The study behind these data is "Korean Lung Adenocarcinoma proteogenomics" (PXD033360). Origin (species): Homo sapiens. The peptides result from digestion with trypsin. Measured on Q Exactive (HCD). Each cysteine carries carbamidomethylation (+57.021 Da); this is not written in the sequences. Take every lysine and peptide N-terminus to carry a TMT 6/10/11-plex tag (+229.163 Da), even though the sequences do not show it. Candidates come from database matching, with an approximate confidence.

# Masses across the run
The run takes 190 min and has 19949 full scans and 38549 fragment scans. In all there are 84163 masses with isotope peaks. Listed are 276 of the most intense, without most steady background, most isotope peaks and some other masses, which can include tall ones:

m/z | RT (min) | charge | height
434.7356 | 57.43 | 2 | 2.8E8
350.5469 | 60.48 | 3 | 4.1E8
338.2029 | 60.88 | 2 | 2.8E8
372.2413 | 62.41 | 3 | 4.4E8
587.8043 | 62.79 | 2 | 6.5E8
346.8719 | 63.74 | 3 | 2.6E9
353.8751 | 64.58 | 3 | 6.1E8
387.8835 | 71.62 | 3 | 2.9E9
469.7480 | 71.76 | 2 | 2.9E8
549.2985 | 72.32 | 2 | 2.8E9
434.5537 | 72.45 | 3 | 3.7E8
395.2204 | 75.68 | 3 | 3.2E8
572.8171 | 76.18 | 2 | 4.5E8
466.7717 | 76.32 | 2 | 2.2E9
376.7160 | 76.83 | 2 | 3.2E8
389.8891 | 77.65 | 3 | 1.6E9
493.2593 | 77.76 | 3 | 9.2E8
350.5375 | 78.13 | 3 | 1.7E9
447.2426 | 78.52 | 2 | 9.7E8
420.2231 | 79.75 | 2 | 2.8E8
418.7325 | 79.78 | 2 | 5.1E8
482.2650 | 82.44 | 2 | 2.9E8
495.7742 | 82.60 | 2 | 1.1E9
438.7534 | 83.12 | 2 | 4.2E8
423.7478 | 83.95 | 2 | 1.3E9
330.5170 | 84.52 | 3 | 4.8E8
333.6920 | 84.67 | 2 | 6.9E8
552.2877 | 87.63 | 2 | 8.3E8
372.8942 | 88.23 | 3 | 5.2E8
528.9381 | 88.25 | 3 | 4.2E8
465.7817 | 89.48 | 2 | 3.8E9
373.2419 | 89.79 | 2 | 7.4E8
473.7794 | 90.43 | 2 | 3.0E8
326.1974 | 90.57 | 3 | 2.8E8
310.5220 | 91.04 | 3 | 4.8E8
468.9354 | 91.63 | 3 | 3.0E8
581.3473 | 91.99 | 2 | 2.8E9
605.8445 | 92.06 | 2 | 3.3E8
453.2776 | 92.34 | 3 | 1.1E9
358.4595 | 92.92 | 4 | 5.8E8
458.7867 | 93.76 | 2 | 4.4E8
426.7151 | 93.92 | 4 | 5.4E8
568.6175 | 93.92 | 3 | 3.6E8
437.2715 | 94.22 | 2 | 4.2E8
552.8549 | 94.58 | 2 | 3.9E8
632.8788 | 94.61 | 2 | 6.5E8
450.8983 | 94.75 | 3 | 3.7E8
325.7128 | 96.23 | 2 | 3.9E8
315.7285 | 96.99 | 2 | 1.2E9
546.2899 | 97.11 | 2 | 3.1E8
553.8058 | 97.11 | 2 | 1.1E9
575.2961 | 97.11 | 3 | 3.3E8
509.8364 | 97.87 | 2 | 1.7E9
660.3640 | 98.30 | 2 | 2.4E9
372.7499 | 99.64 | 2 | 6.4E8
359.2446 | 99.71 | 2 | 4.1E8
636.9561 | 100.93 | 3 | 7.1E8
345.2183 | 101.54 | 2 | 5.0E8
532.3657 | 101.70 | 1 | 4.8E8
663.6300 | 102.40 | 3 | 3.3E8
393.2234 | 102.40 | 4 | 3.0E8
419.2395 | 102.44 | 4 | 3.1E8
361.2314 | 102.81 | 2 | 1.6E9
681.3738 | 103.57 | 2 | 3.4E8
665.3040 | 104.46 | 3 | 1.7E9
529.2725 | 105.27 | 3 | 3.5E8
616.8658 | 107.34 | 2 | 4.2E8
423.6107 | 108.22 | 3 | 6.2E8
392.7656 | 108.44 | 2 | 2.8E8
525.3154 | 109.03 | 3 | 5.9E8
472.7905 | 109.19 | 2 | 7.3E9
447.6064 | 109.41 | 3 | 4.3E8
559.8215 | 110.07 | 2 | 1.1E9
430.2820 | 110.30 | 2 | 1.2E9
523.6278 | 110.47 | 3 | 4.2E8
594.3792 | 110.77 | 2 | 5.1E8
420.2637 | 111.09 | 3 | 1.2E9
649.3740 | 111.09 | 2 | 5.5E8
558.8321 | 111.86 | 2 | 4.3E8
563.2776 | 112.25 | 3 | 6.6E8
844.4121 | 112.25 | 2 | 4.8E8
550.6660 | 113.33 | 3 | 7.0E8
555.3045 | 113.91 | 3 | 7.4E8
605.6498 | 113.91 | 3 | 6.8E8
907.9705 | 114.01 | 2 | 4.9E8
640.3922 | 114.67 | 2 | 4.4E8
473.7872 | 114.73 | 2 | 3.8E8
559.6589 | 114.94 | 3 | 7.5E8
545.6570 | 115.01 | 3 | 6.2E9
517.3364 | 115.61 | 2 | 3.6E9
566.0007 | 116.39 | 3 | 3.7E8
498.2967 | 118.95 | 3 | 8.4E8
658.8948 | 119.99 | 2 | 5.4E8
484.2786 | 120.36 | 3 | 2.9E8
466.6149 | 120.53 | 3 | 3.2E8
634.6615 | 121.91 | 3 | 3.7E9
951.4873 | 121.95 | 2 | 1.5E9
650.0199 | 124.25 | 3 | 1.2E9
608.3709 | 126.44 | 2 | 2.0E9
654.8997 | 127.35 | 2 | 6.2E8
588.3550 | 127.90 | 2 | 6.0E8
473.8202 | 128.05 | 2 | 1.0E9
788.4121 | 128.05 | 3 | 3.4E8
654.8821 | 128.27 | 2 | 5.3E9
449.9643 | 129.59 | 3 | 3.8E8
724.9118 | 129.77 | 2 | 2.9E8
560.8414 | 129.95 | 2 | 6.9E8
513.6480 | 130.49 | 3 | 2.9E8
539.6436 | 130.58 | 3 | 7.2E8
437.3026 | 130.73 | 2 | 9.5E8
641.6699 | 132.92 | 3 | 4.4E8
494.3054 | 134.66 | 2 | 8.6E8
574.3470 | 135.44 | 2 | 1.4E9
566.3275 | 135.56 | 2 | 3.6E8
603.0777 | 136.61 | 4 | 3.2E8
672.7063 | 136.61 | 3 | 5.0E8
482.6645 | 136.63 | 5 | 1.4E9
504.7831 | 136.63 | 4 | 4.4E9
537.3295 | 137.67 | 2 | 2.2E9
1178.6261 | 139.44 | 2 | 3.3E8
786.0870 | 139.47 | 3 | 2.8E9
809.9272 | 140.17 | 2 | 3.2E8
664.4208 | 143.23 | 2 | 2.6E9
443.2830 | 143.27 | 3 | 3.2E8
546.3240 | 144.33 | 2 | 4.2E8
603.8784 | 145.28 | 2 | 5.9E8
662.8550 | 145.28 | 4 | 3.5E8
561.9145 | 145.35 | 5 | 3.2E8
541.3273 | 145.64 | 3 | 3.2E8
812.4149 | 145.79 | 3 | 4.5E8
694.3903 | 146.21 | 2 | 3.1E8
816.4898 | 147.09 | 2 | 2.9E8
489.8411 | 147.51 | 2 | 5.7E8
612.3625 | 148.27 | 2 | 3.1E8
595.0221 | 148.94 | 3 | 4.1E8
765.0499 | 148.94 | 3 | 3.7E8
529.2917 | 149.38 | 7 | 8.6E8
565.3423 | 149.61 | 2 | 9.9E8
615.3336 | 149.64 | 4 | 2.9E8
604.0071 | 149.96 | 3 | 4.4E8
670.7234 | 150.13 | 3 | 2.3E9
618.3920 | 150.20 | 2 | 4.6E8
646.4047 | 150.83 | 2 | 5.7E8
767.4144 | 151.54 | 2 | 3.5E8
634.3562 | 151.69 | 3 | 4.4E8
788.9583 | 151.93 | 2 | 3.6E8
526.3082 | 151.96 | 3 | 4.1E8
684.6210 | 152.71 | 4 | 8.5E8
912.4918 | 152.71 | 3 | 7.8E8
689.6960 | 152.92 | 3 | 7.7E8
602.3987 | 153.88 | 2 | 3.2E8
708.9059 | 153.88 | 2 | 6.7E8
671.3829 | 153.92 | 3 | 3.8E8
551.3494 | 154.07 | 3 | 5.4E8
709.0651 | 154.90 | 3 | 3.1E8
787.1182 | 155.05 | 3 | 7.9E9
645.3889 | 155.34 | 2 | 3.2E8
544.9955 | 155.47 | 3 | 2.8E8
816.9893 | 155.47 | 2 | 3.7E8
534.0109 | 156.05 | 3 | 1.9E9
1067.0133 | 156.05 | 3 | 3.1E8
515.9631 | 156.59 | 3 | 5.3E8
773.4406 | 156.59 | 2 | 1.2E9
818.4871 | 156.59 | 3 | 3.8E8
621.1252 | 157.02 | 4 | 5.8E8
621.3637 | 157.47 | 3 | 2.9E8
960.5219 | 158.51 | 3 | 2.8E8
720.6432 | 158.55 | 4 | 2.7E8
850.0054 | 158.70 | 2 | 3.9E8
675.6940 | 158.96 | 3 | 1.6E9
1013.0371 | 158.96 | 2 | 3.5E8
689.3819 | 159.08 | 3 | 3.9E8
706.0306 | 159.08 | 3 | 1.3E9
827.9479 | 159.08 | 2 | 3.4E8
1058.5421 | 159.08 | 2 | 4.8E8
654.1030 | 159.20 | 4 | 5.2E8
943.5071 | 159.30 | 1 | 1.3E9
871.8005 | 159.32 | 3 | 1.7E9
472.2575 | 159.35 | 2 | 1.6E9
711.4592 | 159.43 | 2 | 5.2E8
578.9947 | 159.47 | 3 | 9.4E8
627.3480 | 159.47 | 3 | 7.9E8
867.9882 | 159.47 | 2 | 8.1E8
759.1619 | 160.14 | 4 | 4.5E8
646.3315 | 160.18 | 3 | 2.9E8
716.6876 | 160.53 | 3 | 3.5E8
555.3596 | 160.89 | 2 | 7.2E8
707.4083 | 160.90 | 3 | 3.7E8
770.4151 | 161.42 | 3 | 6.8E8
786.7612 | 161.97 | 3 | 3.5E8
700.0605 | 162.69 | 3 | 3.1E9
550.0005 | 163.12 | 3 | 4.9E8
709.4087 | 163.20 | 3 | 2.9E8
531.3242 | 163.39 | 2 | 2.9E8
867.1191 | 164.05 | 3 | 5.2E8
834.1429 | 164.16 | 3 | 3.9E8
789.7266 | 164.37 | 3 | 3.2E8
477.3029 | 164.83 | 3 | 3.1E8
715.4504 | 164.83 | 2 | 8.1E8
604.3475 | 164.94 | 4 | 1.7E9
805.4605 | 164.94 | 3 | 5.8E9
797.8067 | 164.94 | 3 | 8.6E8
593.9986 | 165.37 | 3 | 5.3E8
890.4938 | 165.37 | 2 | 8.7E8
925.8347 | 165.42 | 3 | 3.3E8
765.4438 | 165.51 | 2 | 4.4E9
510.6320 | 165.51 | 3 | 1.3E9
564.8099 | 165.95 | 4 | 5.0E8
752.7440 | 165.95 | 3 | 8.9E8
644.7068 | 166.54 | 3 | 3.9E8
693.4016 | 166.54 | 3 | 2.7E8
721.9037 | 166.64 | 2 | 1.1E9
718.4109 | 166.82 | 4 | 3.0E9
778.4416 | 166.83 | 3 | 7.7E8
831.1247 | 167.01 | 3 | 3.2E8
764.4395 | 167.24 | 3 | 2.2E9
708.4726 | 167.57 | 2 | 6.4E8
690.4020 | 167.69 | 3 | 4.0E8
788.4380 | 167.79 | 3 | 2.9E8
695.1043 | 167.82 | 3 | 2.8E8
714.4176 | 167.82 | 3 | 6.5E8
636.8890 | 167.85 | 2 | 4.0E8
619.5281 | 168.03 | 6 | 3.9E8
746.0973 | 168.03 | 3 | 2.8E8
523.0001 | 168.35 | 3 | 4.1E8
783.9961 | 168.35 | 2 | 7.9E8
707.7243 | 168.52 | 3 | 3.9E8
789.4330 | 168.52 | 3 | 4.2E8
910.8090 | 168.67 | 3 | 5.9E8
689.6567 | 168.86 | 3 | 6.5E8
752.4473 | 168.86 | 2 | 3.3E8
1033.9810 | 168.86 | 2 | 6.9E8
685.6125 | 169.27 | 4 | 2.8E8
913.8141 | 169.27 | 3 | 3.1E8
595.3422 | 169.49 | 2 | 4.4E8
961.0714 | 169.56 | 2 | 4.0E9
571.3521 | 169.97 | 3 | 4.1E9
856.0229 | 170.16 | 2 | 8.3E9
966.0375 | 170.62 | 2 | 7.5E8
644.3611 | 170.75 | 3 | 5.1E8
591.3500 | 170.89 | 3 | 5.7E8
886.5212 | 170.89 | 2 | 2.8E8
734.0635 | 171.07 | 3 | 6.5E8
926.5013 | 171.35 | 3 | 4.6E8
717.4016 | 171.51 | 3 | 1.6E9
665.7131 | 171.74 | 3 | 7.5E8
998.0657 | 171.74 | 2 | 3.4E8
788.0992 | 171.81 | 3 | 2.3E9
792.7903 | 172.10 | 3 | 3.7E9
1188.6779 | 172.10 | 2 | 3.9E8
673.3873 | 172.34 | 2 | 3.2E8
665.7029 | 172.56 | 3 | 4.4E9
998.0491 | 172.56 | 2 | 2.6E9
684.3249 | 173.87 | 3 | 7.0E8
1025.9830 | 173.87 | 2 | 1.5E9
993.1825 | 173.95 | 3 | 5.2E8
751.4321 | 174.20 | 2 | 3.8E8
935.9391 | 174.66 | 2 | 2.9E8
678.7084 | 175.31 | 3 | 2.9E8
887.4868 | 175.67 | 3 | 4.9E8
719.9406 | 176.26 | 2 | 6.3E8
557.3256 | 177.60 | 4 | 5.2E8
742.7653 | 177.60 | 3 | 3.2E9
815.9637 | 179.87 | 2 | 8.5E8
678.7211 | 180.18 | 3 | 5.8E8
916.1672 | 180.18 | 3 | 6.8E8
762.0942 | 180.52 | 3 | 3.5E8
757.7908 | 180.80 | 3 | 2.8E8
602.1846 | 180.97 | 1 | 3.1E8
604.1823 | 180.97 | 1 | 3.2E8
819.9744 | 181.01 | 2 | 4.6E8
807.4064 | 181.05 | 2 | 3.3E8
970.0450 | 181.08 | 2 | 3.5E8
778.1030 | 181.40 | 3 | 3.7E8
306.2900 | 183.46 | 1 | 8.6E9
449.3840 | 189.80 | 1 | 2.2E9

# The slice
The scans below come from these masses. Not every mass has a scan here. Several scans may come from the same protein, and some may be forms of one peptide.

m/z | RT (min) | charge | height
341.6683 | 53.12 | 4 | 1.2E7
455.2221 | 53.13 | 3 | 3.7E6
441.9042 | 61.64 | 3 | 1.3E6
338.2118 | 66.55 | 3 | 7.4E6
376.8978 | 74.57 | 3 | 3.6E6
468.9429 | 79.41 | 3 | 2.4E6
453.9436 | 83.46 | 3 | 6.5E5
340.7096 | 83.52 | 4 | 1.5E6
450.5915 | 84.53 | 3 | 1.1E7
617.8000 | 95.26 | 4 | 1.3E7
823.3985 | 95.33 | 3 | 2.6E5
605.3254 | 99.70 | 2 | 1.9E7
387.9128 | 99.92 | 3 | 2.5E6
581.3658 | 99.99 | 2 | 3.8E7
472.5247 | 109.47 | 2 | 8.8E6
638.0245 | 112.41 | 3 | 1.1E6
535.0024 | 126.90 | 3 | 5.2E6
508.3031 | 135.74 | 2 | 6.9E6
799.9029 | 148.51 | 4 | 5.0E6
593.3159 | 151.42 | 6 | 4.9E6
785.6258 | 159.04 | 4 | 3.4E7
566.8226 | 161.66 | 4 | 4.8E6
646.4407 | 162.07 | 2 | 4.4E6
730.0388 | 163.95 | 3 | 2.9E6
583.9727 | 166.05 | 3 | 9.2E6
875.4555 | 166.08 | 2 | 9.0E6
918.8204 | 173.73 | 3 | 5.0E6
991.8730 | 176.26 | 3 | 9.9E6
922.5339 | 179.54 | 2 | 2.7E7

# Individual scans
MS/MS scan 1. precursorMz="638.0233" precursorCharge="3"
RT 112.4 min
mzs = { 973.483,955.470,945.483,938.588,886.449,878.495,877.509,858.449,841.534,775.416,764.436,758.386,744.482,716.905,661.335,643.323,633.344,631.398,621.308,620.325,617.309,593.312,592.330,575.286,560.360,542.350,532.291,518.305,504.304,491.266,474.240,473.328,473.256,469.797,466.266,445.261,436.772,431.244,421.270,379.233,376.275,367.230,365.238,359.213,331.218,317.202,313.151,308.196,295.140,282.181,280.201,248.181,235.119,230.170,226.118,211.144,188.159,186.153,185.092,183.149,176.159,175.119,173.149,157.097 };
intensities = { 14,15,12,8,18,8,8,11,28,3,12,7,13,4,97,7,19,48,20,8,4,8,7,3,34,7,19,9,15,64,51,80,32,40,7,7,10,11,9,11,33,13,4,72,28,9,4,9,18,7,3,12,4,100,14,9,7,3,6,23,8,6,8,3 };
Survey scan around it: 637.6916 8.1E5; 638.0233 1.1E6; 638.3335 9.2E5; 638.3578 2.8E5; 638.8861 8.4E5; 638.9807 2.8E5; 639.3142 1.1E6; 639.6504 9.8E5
First choice: SNTEPQSPPIASPK selected as M+1
How sure: high
Explained peaks: 157.097 is int(SP-CO), 183.149 is int(PI-CO), 185.092 is int(SP), 211.144 is int(PI), 226.118 is int(PQ), 230.170 is tag ion, 282.181 is int(PIA), 295.140 is int(PQS-H2O), 308.196 is int(PPI), 313.151 is int(PQS), 317.202 is b1, 376.275 is y1, 379.233 is int(PPIA), 421.270 is y6++, 431.244 is b2, 466.266 is int(PPIAS), 469.797 is y7++, 473.328 is y2, 532.291 is b3, 542.350 is y3-H2O, 560.360 is y3, 631.398 is y4, 633.344 is a4, 643.323 is b4-H2O, 661.335 is b4, 744.482 is y5, 758.386 is b5, 841.534 is y6, 858.449 is a6, 886.449 is b6, 938.588 is y7, 945.483 is a7, 955.470 is b7-H2O, 973.483 is b7

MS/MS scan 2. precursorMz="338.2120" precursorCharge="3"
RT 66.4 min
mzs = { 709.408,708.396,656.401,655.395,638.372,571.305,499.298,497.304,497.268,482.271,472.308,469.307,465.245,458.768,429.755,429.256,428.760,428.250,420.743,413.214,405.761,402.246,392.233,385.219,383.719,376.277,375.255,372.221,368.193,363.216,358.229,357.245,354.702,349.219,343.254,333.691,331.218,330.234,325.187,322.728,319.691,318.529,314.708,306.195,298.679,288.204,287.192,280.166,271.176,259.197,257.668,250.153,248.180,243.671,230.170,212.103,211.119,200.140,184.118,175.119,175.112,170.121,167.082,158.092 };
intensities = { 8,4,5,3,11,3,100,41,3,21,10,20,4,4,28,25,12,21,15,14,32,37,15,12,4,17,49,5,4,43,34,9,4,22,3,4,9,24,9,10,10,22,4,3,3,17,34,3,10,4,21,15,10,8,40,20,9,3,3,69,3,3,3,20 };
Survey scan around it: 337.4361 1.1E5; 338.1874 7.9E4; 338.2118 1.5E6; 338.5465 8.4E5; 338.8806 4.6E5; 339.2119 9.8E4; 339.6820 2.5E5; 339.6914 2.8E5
First choice: GARPNIR
How sure: high
Explained peaks: 158.092 is y1-NH3, 175.119 is y1, 212.103 is int(PN), 230.170 is tag ion, 250.153 is y4++, 257.668 is b3++, 259.197 is a1, 271.176 is y2-NH3, 287.192 is b1, 288.204 is y2, 306.195 is b4++, 319.691 is y5-NH3++, 325.187 is int(PNI), 330.234 is a2, 354.702 is b5-NH3++, 358.229 is b2, 363.216 is b5++, 385.219 is y3-NH3, 402.246 is y3, 482.271 is y4-NH3, 497.304 is b3-NH3, 499.298 is y4, 638.372 is y5-NH3, 655.395 is y5, 708.396 is b5-NH3, 709.408 is y6-NH3

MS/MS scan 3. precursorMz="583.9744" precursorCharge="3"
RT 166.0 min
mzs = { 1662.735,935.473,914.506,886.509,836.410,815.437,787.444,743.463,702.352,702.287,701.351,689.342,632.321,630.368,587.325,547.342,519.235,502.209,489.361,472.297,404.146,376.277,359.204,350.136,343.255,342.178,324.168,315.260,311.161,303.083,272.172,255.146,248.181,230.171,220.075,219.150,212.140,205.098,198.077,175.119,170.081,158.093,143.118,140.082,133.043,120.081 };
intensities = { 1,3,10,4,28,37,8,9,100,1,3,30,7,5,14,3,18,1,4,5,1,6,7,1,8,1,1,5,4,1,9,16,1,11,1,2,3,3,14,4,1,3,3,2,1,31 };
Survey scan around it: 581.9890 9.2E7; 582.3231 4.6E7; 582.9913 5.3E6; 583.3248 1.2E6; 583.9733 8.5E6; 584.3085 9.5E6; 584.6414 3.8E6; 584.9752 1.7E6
First choice: IEDDLVFGICSPR
How sure: high
Explained peaks: 120.081 is F immonium, 133.043 is C(cam) immonium, 158.093 is y1-NH3, 175.119 is y1, 205.098 is int(FG), 230.171 is tag ion, 255.146 is y2-NH3, 272.172 is y2, 315.260 is a1, 342.178 is y3-NH3, 343.255 is b1, 359.204 is y3, 472.297 is b2, 502.209 is y4-NH3, 519.235 is y4, 587.325 is b3, 632.321 is y5, 689.342 is y6, 702.352 is b4, 787.444 is a5, 815.437 is b5, 836.410 is y7, 886.509 is a6, 914.506 is b6, 935.473 is y8

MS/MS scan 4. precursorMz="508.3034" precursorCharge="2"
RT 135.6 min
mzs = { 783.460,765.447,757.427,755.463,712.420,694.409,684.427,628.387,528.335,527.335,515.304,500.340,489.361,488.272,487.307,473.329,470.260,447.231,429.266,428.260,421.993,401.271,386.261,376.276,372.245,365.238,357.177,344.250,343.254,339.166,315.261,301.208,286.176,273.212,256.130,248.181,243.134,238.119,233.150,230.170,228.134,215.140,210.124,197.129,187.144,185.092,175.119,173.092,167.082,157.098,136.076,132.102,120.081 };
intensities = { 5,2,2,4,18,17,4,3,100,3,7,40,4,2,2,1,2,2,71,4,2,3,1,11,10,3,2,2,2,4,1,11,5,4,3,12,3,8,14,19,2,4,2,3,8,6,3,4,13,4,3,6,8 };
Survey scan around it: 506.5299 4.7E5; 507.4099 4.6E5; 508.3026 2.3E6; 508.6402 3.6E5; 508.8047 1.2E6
First choice: AAGVPSATI
How sure: high
Explained peaks: 132.102 is y1, 157.098 is int(GV), 167.082 is int(PS-H2O), 173.092 is int(AT), 185.092 is int(PS), 197.129 is int(VP), 215.140 is y2-H2O, 228.134 is int(AGV), 230.170 is tag ion, 233.150 is y2, 238.119 is int(PSA-H2O), 256.130 is int(PSA), 273.212 is a1, 286.176 is y3-H2O, 301.208 is b1, 344.250 is a2, 357.177 is int(PSAT), 372.245 is b2, 401.271 is a3, 429.266 is b3, 470.260 is y5-H2O, 488.272 is y5, 500.340 is a4, 528.335 is b4, 684.427 is a6, 694.409 is b6-H2O, 712.420 is b6, 755.463 is a7, 765.447 is b7-H2O, 783.460 is b7

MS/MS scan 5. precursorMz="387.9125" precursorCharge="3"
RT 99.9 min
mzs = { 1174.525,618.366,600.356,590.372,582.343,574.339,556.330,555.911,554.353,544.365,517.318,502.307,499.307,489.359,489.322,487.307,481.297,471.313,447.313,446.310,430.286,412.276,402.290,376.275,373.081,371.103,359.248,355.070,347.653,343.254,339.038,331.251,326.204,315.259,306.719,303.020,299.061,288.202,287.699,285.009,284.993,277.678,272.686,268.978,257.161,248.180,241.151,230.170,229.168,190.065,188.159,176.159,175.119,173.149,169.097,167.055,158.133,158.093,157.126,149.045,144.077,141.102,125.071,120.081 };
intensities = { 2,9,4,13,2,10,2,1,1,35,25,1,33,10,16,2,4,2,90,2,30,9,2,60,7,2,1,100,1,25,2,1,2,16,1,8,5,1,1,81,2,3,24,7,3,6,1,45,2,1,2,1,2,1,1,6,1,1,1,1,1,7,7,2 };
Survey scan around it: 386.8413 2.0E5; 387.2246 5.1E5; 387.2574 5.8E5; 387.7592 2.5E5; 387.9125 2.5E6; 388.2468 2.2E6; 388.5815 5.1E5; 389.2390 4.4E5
First choice: ISSTPAK
How sure: high
Explained peaks: 141.102 is int(PA-CO), 169.097 is int(PA), 230.170 is tag ion, 272.686 is y3++, 315.259 is a1, 343.254 is b1, 359.248 is y1-NH3, 376.275 is y1, 402.290 is a2, 412.276 is b2-H2O, 430.286 is b2, 447.313 is y2, 489.322 is a3, 499.307 is b3-H2O, 517.318 is b3, 544.365 is y3, 590.372 is a4, 600.356 is b4-H2O, 618.366 is b4

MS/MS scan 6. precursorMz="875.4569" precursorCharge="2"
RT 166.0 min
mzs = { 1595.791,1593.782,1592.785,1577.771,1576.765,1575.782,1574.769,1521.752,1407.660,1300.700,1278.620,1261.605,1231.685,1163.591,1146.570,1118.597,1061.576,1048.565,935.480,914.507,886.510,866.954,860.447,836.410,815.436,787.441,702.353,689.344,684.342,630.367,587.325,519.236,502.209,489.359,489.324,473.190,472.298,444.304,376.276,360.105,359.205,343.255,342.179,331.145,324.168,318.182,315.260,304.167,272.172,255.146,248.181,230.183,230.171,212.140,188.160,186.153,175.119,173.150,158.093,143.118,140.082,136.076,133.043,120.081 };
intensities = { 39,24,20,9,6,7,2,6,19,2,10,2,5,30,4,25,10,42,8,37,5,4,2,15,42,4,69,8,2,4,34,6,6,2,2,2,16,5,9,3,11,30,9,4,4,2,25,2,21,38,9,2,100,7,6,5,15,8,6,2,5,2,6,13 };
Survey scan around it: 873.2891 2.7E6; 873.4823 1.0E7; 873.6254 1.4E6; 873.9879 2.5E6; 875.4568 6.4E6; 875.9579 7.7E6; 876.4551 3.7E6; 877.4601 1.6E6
The same neutral mass as scan 3, at another charge and at about the same time. Shared peaks include that scan's b6, y1, y2, y3, y4, y6, y7 and y8.
First choice: IEDDLVFGICSPR
How sure: high
Explained peaks: 120.081 is F immonium, 133.043 is C(cam) immonium, 158.093 is y1-NH3, 175.119 is y1, 230.171 is tag ion, 255.146 is y2-NH3, 272.172 is y2, 304.167 is int(VFG), 315.260 is a1, 318.182 is int(FGI), 331.145 is int(GIC), 342.179 is y3-NH3, 343.255 is b1, 359.205 is y3, 360.105 is int(EDD), 444.304 is a2, 472.298 is b2, 473.190 is int(EDDL), 502.209 is y4-NH3, 519.236 is y4, 587.325 is b3, 684.342 is b4-H2O, 689.344 is y6, 702.353 is b4, 787.441 is a5, 815.436 is b5, 836.410 is y7, 886.510 is a6, 914.507 is b6, 935.480 is y8, 1048.565 is y9, 1061.576 is b7, 1118.597 is b8, 1146.570 is y10-NH3, 1163.591 is y10, 1231.685 is b9, 1278.620 is y11, 1407.660 is y12

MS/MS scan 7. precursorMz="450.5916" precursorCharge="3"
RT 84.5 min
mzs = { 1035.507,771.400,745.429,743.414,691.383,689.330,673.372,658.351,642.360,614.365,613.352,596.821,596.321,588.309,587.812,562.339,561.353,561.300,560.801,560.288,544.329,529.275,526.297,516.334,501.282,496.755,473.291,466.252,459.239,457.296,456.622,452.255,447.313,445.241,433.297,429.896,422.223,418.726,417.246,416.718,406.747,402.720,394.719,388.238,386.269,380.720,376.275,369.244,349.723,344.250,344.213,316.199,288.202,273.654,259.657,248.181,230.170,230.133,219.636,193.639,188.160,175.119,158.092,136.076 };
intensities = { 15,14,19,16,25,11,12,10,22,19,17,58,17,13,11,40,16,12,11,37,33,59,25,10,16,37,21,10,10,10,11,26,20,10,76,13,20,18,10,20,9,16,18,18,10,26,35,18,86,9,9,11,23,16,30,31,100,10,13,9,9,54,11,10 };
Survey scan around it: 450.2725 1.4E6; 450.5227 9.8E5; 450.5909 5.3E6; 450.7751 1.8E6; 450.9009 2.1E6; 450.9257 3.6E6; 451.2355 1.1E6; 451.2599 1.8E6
First choice: RCLEEGK
How sure: high
Explained peaks: 193.639 is b1++, 230.170 is tag ion, 273.654 is b2++, 376.275 is y1, 386.269 is b1, 394.719 is b4++, 433.297 is y2, 459.239 is b5++, 529.275 is b2-NH3, 544.329 is y3-H2O, 562.339 is y3, 642.360 is b3-NH3, 673.372 is y4-H2O, 691.383 is y4, 771.400 is b4-NH3

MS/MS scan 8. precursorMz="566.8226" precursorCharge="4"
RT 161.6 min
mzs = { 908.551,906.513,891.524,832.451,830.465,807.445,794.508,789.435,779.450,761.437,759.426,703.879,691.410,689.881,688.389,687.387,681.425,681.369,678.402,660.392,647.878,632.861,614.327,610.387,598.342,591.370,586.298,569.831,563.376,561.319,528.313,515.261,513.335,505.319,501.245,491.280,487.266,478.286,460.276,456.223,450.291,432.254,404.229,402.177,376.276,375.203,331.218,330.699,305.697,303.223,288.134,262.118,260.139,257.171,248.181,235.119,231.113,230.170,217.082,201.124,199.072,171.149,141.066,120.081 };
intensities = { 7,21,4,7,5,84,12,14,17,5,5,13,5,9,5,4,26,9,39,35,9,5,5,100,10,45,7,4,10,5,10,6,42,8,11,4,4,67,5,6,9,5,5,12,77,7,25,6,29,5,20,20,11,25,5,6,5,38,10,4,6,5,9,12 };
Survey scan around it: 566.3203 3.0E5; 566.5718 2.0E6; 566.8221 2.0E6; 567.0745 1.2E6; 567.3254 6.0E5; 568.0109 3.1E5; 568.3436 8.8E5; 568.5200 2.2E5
First choice: TFLSEVVGM(ox)FNIAPHK
How sure: fairly high
Explained peaks: 120.081 is F immonium, 199.072 is int(SE-H2O), 201.124 is int(LS), 217.082 is int(SE), 230.170 is tag ion, 235.119 is int(PH), 257.171 is y2++, 262.118 is int(FN), 303.223 is a1, 305.697 is y3++, 331.218 is b1, 375.203 is int(FNI), 376.276 is y1, 450.291 is a2, 460.276 is b2-H2O, 478.286 is b2, 513.335 is y2, 528.313 is y7++, 563.376 is a3, 591.370 is b3, 610.387 is y3, 660.392 is b4-H2O, 678.402 is b4, 681.425 is y4, 779.450 is a5, 789.435 is b5-H2O, 794.508 is y5, 807.445 is b5, 891.524 is y6-NH3, 906.513 is b6, 908.551 is y6

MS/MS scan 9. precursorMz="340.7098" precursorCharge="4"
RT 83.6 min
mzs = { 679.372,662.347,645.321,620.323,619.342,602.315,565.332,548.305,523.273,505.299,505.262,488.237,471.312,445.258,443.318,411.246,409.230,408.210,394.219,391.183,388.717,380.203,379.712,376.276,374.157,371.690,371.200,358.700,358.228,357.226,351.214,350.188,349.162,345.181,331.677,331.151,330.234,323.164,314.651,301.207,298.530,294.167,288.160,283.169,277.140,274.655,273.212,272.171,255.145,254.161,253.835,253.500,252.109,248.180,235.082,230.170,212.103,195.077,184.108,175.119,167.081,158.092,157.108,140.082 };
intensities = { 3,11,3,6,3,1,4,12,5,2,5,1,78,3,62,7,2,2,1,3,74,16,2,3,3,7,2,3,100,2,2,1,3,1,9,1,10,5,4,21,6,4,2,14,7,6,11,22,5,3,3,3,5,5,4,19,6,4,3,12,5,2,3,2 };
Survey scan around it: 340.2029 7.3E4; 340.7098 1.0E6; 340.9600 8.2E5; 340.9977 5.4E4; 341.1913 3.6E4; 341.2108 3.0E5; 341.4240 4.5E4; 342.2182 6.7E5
First choice: AGLLPNHRPR
How sure: high
Explained peaks: 157.108 is y1-H2O, 158.092 is y1-NH3, 175.119 is y1, 184.108 is int(PN-CO), 212.103 is int(PN), 230.170 is tag ion, 252.109 is int(NH), 254.161 is y2-H2O, 255.145 is y2-NH3, 272.171 is y2, 273.212 is a1, 274.655 is y4-NH3++, 283.169 is y4++, 294.167 is int(HR), 301.207 is b1, 330.234 is a2, 331.677 is y5-NH3++, 349.162 is int(PNH), 358.228 is b2, 380.203 is y6-NH3++, 388.717 is y6++, 408.210 is int(NHR), 411.246 is y3-NH3, 443.318 is a3, 445.258 is y7++, 471.312 is b3, 505.262 is int(PNHR), 548.305 is y4-NH3, 565.332 is y4, 602.315 is int(PNHRP), 662.347 is y5-NH3, 679.372 is y5

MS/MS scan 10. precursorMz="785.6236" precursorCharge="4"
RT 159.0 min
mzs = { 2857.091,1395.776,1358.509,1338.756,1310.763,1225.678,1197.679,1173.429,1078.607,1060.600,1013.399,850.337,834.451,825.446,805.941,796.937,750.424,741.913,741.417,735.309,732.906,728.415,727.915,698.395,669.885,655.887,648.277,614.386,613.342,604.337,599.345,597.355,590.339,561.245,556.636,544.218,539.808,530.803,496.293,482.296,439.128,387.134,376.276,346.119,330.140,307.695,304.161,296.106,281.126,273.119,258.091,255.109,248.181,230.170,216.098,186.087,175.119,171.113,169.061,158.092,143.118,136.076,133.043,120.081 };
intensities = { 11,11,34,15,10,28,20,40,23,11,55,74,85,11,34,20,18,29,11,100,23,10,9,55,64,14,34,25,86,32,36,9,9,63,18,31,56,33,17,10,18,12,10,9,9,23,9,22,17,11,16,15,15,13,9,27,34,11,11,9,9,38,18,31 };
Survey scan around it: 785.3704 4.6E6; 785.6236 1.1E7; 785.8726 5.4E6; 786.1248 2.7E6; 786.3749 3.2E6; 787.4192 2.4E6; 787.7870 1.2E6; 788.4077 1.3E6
First choice: RLDLTYSFLGSQGIGQCYDSSPCER selected as M+1
How sure: high
Explained peaks: 120.081 is F immonium, 133.043 is C(cam) immonium, 136.076 is Y immonium, 143.118 is int(LG-CO), 158.092 is y1-NH3, 171.113 is int(LG), 175.119 is y1, 186.087 is int(QG), 216.098 is int(SQ), 230.170 is tag ion, 255.109 is int(GSQ-H2O), 258.091 is int(PC), 273.119 is int(GSQ), 281.126 is y4++, 304.161 is y2, 307.695 is b3++, 330.140 is int(GSQG), 346.119 is int(GQC), 387.134 is int(PCE), 439.128 is int(CYD), 496.293 is b6++, 530.803 is b7-H2O++, 539.808 is b7++, 544.218 is y4-NH3, 561.245 is y4, 597.355 is b3-NH3, 604.337 is b8-H2O++, 613.342 is b8++, 614.386 is b3, 648.277 is y5, 669.885 is b9++, 698.395 is b10++, 732.906 is b11-H2O++, 735.309 is y6, 741.913 is b11++, 796.937 is b12-H2O++, 805.941 is b12++, 825.446 is b13-H2O++, 834.451 is b13++, 850.337 is y7, 1013.399 is y8, 1060.600 is b7-H2O, 1078.607 is b7, 1173.429 is y9, 1197.679 is a8, 1225.678 is b8, 1310.763 is a9, 1338.756 is b9, 1358.509 is y11, 1395.776 is b10

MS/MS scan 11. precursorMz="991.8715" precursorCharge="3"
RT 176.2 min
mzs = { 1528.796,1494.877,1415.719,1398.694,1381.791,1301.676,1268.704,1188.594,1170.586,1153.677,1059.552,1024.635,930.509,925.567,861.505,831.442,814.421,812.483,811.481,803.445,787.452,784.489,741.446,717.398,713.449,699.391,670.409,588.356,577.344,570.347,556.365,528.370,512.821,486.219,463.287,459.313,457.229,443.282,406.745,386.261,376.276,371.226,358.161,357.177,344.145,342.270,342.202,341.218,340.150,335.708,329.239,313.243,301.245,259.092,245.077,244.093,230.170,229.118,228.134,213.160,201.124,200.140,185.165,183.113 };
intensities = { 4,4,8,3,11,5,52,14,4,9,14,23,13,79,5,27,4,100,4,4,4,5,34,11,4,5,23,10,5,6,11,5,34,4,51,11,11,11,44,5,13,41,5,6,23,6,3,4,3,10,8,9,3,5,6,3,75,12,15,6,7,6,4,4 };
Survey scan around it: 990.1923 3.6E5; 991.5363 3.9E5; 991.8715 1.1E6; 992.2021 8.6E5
First choice: VNINAALVEDIINLEEVNEEM(ox)K
How sure: high
Explained peaks: 185.165 is int(LV-CO), 200.140 is int(NI-CO), 201.124 is int(VE-CO), 213.160 is int(LV), 228.134 is int(NI), 229.118 is int(VE), 230.170 is tag ion, 244.093 is int(NE), 245.077 is int(ED), 259.092 is int(EE), 301.245 is a1, 329.239 is b1, 340.150 is int(EDI-H2O), 341.218 is int(IIN), 342.202 is int(LVE), 344.145 is int(VED), 357.177 is int(NLE), 358.161 is int(EDI), 376.276 is y1, 443.282 is b2, 457.229 is int(LVED), 459.313 is y2-CH4SO, 486.219 is int(NLEE), 528.370 is a3, 556.365 is b3, 588.356 is y3-CH4SO, 670.409 is b4, 713.449 is a5, 717.398 is y4-CH4SO, 741.446 is b5, 784.489 is a6, 812.483 is b6, 831.442 is y5-CH4SO, 925.567 is b7, 930.509 is y6-CH4SO, 1024.635 is b8, 1059.552 is y7-CH4SO, 1153.677 is b9, 1188.594 is y8-CH4SO, 1268.704 is b10, 1301.676 is y9-CH4SO, 1381.791 is b11, 1415.719 is y10-CH4SO, 1494.877 is b12, 1528.796 is y11-CH4SO

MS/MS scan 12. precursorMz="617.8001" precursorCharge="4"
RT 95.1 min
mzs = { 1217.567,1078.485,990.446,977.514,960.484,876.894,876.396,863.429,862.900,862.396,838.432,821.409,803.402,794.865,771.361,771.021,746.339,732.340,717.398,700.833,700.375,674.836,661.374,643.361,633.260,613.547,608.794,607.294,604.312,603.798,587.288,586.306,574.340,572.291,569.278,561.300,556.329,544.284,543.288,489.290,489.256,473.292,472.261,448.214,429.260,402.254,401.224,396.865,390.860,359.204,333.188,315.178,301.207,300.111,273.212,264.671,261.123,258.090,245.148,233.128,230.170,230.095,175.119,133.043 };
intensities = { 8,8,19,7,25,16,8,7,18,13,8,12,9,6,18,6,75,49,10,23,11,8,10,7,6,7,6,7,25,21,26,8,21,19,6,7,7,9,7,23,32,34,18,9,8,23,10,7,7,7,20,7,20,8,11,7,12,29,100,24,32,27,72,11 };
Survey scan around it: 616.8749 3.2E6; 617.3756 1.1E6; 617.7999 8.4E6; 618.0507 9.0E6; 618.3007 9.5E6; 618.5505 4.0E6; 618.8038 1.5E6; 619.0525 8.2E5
First choice: ATATSCRPCPCPYIDASRR
How sure: high
Explained peaks: 133.043 is C(cam) immonium, 175.119 is y1, 230.095 is int(PC-CO), 230.170 is tag ion, 233.128 is int(PY-CO), 245.148 is y4++, 258.090 is int(PC), 261.123 is int(PY), 273.212 is a1, 301.207 is b1, 315.178 is int(ASR), 359.204 is y6++, 401.224 is y3-NH3, 402.254 is b2, 472.261 is y4-NH3, 473.292 is b3, 489.256 is b7++, 489.290 is y4, 556.329 is b4-H2O, 569.278 is y9++, 574.340 is b4, 586.306 is y5-H2O, 587.288 is y5-NH3, 604.312 is y5, 608.794 is b9-H2O++, 613.547 is p-NH3++++, 643.361 is b5-H2O, 661.374 is b5, 700.375 is y6-NH3, 717.398 is y6, 746.339 is b11++, 794.865 is b12++, 803.402 is b6-H2O, 821.409 is b6, 863.429 is y7-NH3, 876.396 is b13++, 960.484 is b7-NH3, 977.514 is b7, 990.446 is b15++, 1217.567 is b9-NH3

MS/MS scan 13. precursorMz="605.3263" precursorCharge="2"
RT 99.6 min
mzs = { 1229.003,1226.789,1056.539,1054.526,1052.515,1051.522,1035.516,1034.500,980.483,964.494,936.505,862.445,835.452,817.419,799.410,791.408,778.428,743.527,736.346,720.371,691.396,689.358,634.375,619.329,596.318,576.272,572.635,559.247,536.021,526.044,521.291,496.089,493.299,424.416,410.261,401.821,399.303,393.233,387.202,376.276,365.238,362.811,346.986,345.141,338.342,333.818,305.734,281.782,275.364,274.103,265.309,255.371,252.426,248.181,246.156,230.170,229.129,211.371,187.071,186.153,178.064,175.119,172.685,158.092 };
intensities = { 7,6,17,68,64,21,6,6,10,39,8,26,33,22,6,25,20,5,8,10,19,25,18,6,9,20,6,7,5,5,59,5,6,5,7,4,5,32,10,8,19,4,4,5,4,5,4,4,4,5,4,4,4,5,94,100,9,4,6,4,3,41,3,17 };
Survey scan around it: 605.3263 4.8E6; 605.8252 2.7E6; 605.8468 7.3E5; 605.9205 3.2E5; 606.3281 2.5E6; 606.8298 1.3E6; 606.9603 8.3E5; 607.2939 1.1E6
First choice: YQLGSGEAR
How sure: high
Explained peaks: 158.092 is y1-NH3, 175.119 is y1, 187.071 is int(GE), 229.129 is y2-NH3, 230.170 is tag ion, 246.156 is y2, 274.103 is int(SGE), 345.141 is int(SGEA), 365.238 is a1, 393.233 is b1, 493.299 is a2, 521.291 is b2, 559.247 is y6-NH3, 576.272 is y6, 596.318 is p-H2O++, 634.375 is b3, 689.358 is y7, 691.396 is b4, 778.428 is b5, 799.410 is y8-H2O, 817.419 is y8, 835.452 is b6, 964.494 is b7

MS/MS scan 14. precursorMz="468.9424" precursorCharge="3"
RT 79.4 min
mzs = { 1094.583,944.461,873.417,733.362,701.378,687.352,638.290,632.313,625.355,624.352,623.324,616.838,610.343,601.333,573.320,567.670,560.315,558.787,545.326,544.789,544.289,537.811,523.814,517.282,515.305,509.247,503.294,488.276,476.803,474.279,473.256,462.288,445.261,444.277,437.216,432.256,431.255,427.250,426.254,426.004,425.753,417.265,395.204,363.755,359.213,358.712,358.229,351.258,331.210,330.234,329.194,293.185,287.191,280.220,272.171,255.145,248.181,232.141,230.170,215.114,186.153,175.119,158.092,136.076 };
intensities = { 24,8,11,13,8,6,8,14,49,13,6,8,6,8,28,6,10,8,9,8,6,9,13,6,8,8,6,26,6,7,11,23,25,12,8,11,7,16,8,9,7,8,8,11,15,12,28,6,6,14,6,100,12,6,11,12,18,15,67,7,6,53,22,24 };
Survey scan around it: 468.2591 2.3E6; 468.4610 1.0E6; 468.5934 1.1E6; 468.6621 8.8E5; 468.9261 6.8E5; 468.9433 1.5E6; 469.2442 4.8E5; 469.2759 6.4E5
First choice: CKNNVVGR
How sure: high
Explained peaks: 158.092 is y1-NH3, 175.119 is y1, 215.114 is y2-NH3, 230.170 is tag ion, 232.141 is y2, 331.210 is y3, 431.255 is b3++, 488.276 is b4++, 537.811 is b5++

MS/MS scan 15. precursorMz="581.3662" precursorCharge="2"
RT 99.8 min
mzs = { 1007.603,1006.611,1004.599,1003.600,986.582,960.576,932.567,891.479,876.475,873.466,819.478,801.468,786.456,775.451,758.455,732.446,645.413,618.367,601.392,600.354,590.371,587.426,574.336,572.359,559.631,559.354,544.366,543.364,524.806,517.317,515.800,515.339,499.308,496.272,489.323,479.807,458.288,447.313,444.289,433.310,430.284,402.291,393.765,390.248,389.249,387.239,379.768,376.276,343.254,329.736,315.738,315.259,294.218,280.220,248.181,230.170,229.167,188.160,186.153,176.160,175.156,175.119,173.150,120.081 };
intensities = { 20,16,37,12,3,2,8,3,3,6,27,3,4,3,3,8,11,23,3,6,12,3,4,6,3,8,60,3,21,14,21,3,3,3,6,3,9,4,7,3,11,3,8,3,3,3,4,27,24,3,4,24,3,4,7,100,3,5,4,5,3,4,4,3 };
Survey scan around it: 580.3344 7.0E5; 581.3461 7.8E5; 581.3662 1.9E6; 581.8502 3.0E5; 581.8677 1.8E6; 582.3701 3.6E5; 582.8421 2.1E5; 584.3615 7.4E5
The same neutral mass as scan 5, at another charge and at about the same time. The peaks in common include that scan's b1, b2, b3, b4, y1, y2 and y3.
First choice: ISSTPAK
How sure: high
Explained peaks: 230.170 is tag ion, 315.259 is a1, 343.254 is b1, 376.276 is y1, 402.291 is a2, 430.284 is b2, 447.313 is y2, 489.323 is a3, 499.308 is b3-H2O, 517.317 is b3, 544.366 is y3, 572.359 is p-H2O++, 590.371 is a4, 600.354 is b4-H2O, 618.367 is b4, 645.413 is y4, 732.446 is y5, 786.456 is b6, 801.468 is y6-H2O, 819.478 is y6

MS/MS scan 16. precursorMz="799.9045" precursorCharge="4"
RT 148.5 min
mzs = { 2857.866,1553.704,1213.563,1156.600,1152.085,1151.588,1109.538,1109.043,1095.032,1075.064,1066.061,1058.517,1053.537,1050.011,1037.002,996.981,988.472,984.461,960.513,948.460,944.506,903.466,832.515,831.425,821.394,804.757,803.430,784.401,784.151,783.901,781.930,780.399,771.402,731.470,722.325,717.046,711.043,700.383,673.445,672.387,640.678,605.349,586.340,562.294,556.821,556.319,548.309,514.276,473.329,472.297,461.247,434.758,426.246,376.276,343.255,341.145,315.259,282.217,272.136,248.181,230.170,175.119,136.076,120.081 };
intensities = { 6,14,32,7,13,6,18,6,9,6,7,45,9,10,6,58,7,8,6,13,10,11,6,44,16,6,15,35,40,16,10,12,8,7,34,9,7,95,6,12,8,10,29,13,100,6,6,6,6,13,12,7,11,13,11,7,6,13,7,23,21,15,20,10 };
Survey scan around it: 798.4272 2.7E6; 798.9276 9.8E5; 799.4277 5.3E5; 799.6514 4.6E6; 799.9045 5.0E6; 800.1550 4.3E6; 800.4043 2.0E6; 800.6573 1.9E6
First choice: LENNMLM(ox)LPSVRPQDAGTYVCTATNR
How sure: fairly high
Explained peaks: 136.076 is Y immonium, 175.119 is y1, 230.170 is tag ion, 272.136 is y2-NH3, 315.259 is a1, 341.145 is int(PQD), 343.255 is b1, 461.247 is y4, 472.297 is b2, 562.294 is y5, 586.340 is b3, 672.387 is a4, 700.383 is b4, 722.325 is y6, 783.901 is p-CH4SO++++, 784.151 is p-CH4SO++++ iso1, 784.401 is p-CH4SO++++ iso2, 803.430 is a5, 821.394 is y7, 831.425 is b5, 944.506 is b6, 948.460 is y17++, 984.461 is y8, 988.472 is y18-NH3++, 996.981 is y18++, 1213.563 is y11, 1553.704 is y14

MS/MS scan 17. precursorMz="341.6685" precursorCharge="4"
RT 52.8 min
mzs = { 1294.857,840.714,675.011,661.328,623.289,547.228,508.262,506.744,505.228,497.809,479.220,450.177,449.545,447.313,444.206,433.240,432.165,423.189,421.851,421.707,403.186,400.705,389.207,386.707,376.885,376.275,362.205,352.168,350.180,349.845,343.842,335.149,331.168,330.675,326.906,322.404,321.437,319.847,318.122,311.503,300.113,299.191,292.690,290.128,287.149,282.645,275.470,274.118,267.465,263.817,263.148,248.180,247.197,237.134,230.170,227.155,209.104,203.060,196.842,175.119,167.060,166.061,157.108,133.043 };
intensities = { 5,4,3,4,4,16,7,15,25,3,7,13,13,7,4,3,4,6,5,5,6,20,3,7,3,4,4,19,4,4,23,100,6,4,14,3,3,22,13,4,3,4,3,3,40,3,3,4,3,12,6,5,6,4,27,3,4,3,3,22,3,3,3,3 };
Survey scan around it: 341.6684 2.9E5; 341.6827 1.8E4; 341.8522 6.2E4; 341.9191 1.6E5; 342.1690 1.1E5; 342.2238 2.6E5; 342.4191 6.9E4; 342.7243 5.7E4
First choice: CDRRPDCR
How sure: high
Explained peaks: 133.043 is C(cam) immonium, 157.108 is y1-H2O, 175.119 is y1, 230.170 is tag ion, 274.118 is y4++, 287.149 is y6+++, 318.122 is y2-NH3, 331.168 is b3++, 335.149 is y2, 343.842 is b6+++, 352.168 is y5++, 362.205 is a1, 400.705 is b4-NH3++, 421.707 is y6-NH3++, 432.165 is y3-H2O, 450.177 is y3, 479.220 is y7-NH3++, 505.228 is b2, 506.744 is b6-NH3++, 547.228 is y4, 661.328 is b3

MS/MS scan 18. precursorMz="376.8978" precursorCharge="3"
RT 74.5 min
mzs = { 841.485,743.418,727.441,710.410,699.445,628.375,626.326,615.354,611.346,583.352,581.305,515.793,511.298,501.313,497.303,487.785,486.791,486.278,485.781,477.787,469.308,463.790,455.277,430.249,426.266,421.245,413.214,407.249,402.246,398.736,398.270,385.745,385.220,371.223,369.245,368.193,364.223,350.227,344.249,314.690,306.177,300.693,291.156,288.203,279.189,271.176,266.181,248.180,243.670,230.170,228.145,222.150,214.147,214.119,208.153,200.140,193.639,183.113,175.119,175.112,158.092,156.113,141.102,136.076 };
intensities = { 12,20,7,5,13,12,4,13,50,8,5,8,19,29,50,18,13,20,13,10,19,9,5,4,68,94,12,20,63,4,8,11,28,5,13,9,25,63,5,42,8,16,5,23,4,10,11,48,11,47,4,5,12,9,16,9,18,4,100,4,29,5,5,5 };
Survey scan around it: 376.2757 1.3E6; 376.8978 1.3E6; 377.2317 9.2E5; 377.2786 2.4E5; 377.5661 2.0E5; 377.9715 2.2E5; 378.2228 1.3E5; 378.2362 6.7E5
First choice: RGANVNLR
How sure: high
Explained peaks: 158.092 is y1-NH3, 175.119 is y1, 193.639 is b1++, 214.119 is int(NV), 222.150 is b2++, 230.170 is tag ion, 271.176 is y2-NH3, 288.203 is y2, 306.177 is b4-NH3++, 314.690 is b4++, 364.223 is b5++, 371.223 is p-NH3+++, 385.220 is y3-NH3, 402.246 is y3, 421.245 is b6++, 426.266 is b2-NH3, 477.787 is b7++, 497.303 is b3-NH3, 501.313 is y4, 611.346 is b4-NH3, 615.354 is y5, 628.375 is b4, 699.445 is a5, 710.410 is b5-NH3, 727.441 is b5, 743.418 is y7, 841.485 is b6

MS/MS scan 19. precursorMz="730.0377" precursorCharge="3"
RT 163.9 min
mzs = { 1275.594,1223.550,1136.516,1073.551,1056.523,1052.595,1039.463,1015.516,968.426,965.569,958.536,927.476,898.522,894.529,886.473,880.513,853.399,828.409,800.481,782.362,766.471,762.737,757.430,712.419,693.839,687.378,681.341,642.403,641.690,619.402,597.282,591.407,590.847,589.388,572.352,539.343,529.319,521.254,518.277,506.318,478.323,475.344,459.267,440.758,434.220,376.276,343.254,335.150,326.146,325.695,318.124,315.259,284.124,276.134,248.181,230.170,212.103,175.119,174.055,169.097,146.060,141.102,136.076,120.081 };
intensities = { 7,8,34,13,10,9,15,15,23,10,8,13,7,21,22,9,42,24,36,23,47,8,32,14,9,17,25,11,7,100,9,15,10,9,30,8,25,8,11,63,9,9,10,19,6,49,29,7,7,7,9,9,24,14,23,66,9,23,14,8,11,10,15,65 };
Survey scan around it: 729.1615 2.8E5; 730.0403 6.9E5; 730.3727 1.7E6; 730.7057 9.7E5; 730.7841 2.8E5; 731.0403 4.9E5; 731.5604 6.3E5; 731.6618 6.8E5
First choice: LYIFQASPADAGQYVCR
How sure: high
Explained peaks: 120.081 is F immonium, 136.076 is Y immonium, 141.102 is int(PA-CO), 169.097 is int(PA), 175.119 is y1, 230.170 is tag ion, 276.134 is int(FQ), 284.124 is int(PAD), 315.259 is a1, 318.124 is y2-NH3, 335.150 is y2, 343.254 is b1, 434.220 is y3, 478.323 is a2, 506.318 is b2, 591.407 is a3, 597.282 is y4, 619.402 is b3, 766.471 is b4, 782.362 is y6, 853.399 is y7, 894.529 is b5, 965.569 is b6, 968.426 is y8, 1039.463 is y9, 1052.595 is b7, 1136.516 is y10, 1223.550 is y11

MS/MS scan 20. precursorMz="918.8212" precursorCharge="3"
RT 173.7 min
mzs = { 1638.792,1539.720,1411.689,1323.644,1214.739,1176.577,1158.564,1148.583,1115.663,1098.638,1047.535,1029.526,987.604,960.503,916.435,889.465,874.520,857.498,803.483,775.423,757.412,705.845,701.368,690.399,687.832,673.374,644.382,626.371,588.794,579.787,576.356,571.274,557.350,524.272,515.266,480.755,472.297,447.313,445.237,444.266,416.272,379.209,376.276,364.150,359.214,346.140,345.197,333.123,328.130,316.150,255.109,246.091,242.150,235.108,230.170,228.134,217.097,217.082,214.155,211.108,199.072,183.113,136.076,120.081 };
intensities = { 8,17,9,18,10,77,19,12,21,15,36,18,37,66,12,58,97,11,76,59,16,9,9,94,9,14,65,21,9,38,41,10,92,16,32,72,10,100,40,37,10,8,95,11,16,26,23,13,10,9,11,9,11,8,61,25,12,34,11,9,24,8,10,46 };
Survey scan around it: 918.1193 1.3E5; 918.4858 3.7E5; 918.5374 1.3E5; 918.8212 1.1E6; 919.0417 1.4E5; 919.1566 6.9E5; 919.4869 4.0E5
First choice: unknown

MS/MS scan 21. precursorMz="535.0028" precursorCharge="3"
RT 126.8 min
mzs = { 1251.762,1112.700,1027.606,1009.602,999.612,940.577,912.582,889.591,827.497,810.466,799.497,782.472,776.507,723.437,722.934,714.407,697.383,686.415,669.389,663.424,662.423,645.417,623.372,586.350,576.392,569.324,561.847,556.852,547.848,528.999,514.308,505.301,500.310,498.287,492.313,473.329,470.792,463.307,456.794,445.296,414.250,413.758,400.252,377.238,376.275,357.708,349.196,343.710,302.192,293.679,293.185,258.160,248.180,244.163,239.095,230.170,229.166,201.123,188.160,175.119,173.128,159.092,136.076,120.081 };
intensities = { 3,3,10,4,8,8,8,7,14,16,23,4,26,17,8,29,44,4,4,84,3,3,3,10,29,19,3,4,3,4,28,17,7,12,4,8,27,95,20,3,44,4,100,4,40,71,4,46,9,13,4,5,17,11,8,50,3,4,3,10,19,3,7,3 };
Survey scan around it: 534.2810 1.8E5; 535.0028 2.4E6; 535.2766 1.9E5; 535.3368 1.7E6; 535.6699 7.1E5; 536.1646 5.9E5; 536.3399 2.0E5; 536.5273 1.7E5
First choice: REAQLLSLSK
How sure: high
Explained peaks: 173.128 is int(LS-CO), 201.123 is int(LS), 230.170 is tag ion, 258.160 is b2++, 293.679 is b3++, 349.196 is b4-NH3++, 357.708 is b4++, 376.275 is y1, 414.250 is b5++, 445.296 is y6++, 463.307 is y2, 470.792 is b6++, 498.287 is b2-NH3, 505.301 is b7-H2O++, 514.308 is b7++, 528.999 is p-H2O+++, 561.847 is b8-H2O++, 569.324 is b3-NH3, 576.392 is y3, 586.350 is b3, 645.417 is y4-H2O, 663.424 is y4, 686.415 is a4, 697.383 is b4-NH3, 714.407 is b4, 776.507 is y5, 799.497 is a5, 810.466 is b5-NH3, 827.497 is b5, 889.591 is y6, 912.582 is a6, 940.577 is b6, 999.612 is a7, 1009.602 is b7-H2O, 1027.606 is b7

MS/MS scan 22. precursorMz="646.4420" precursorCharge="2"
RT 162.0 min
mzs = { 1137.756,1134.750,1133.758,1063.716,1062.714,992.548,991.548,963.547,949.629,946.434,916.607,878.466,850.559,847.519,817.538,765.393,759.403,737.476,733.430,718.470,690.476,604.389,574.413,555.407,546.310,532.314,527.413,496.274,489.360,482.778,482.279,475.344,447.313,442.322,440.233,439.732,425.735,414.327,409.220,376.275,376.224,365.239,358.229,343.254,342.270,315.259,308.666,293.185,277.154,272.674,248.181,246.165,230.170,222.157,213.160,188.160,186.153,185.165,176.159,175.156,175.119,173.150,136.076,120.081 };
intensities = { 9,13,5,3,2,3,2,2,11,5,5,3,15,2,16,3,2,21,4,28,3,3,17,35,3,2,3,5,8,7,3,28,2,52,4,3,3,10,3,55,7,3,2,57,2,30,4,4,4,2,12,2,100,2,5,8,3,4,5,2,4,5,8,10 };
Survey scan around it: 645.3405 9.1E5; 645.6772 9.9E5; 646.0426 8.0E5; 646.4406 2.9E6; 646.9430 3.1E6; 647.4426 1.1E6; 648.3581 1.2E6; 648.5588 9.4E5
First choice: LVLYVVK
How sure: high
Explained peaks: 136.076 is Y immonium, 185.165 is int(VL-CO), 213.160 is int(VL), 230.170 is tag ion, 277.154 is int(LY), 315.259 is a1, 343.254 is b1, 376.224 is int(VLY), 376.275 is y1, 414.327 is a2, 442.322 is b2, 475.344 is y2, 527.413 is a3, 555.407 is b3, 574.413 is y3, 690.476 is a4, 718.470 is b4, 737.476 is y4, 817.538 is b5, 850.559 is y5, 916.607 is b6, 949.629 is y6

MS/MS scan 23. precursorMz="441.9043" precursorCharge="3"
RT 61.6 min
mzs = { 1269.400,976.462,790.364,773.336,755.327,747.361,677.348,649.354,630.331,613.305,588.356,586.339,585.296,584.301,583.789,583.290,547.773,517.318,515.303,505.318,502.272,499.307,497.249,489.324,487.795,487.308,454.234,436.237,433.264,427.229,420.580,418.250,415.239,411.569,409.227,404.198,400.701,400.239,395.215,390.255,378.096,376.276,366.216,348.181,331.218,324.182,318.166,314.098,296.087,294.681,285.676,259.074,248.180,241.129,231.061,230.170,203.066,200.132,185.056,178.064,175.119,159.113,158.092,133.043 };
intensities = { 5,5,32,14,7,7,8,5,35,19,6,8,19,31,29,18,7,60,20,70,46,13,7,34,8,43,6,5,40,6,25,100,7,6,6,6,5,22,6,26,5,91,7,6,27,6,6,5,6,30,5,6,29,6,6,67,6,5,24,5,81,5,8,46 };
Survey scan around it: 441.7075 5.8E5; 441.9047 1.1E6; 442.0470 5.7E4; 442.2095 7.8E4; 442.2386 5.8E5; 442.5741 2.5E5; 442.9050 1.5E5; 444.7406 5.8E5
First choice: TSVCQSTRR
How sure: high
Explained peaks: 133.043 is C(cam) immonium, 158.092 is y1-NH3, 175.119 is y1, 230.170 is tag ion, 324.182 is y5++, 331.218 is b1, 390.255 is a2, 400.239 is b2-H2O, 404.198 is y6++, 415.239 is y3-NH3, 418.250 is b2, 489.324 is a3, 497.249 is y8++, 499.307 is b3-H2O, 502.272 is y4-NH3, 517.318 is b3, 630.331 is y5-NH3, 649.354 is a4, 677.348 is b4, 790.364 is y6-NH3, 976.462 is b7-NH3

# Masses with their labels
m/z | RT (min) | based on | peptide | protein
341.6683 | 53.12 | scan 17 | CDRRPDCR | HSPG2
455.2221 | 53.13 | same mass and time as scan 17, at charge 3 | CDRRPDCR | HSPG2
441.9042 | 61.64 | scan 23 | TSVCQSTRR | HSPG2
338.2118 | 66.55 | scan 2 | GARPNIR | COL6A6
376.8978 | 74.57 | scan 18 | RGANVNLR | RNASEL
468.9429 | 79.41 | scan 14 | CKNNVVGR | HSPG2
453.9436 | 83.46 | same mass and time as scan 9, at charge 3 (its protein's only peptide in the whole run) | AGLLPNHRPR | MRPS18A (rests on one peptide)
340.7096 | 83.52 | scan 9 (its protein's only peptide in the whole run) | AGLLPNHRPR | MRPS18A (rests on one peptide)
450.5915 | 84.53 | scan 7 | RCLEEGK | NDUFA8
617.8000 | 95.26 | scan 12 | ATATSCRPCPCPYIDASRR | HSPG2
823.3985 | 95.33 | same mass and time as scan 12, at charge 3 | ATATSCRPCPCPYIDASRR | HSPG2
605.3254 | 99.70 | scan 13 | YQLGSGEAR | HSPG2
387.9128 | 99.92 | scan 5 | ISSTPAK | HSPG2
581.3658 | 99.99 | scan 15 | ISSTPAK | HSPG2
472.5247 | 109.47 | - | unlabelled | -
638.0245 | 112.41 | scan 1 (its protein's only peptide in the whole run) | SNTEPQSPPIASPK selected as M+1 | TMF1 (rests on one peptide)
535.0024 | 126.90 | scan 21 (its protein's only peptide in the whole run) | REAQLLSLSK | TMF1 (rests on one peptide)
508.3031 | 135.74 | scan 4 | AAGVPSATI | HSPG2
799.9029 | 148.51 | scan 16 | LENNMLM(ox)LPSVRPQDAGTYVCTATNR | HSPG2
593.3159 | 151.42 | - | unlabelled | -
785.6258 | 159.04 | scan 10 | RLDLTYSFLGSQGIGQCYDSSPCER selected as M+1 | HSPG2
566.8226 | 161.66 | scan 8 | TFLSEVVGM(ox)FNIAPHK | COL6A6
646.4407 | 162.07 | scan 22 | LVLYVVK | RNASEL
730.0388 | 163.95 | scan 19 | LYIFQASPADAGQYVCR | HSPG2
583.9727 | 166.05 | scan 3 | IEDDLVFGICSPR | COL6A6
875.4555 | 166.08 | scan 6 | IEDDLVFGICSPR | COL6A6
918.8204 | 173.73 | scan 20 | unlabelled | -
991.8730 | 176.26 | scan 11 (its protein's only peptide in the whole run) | VNINAALVEDIINLEEVNEEM(ox)K | MRRF (rests on one peptide)
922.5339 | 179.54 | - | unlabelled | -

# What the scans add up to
- Scans 1 and 21: 2 peptides of TATA element modulatory factor (TMF1, P82094). These scans cover residues 66-79 and 461-470 of its 1093 residues.
- Scans 2, 3, 6 and 8: 3 peptides of Collagen alpha-6(VI) chain (COL6A6, A6NMZ7). These scans cover residues 457-472, 717-723 and 787-799 of its 2263 residues.
- Scans 4, 5, 10, 12, 13, 14, 15, 16, 17, 19 and 23: 10 peptides of Basement membrane-specific heparan sulfate proteoglycan core protein (HSPG2, P98160). These scans cover residues 219-226, 527-535, 806-824, 894-901, 1979-1987, 2296-2312, 3149-3155, 3621-3646, 4086-4110 and 4273-4281 of its 4391 residues.
- Scans 18 and 22: 2 peptides of 2-5A-dependent ribonuclease (RNASEL, Q05823). These scans cover residues 147-154 and 527-533 of its 741 residues.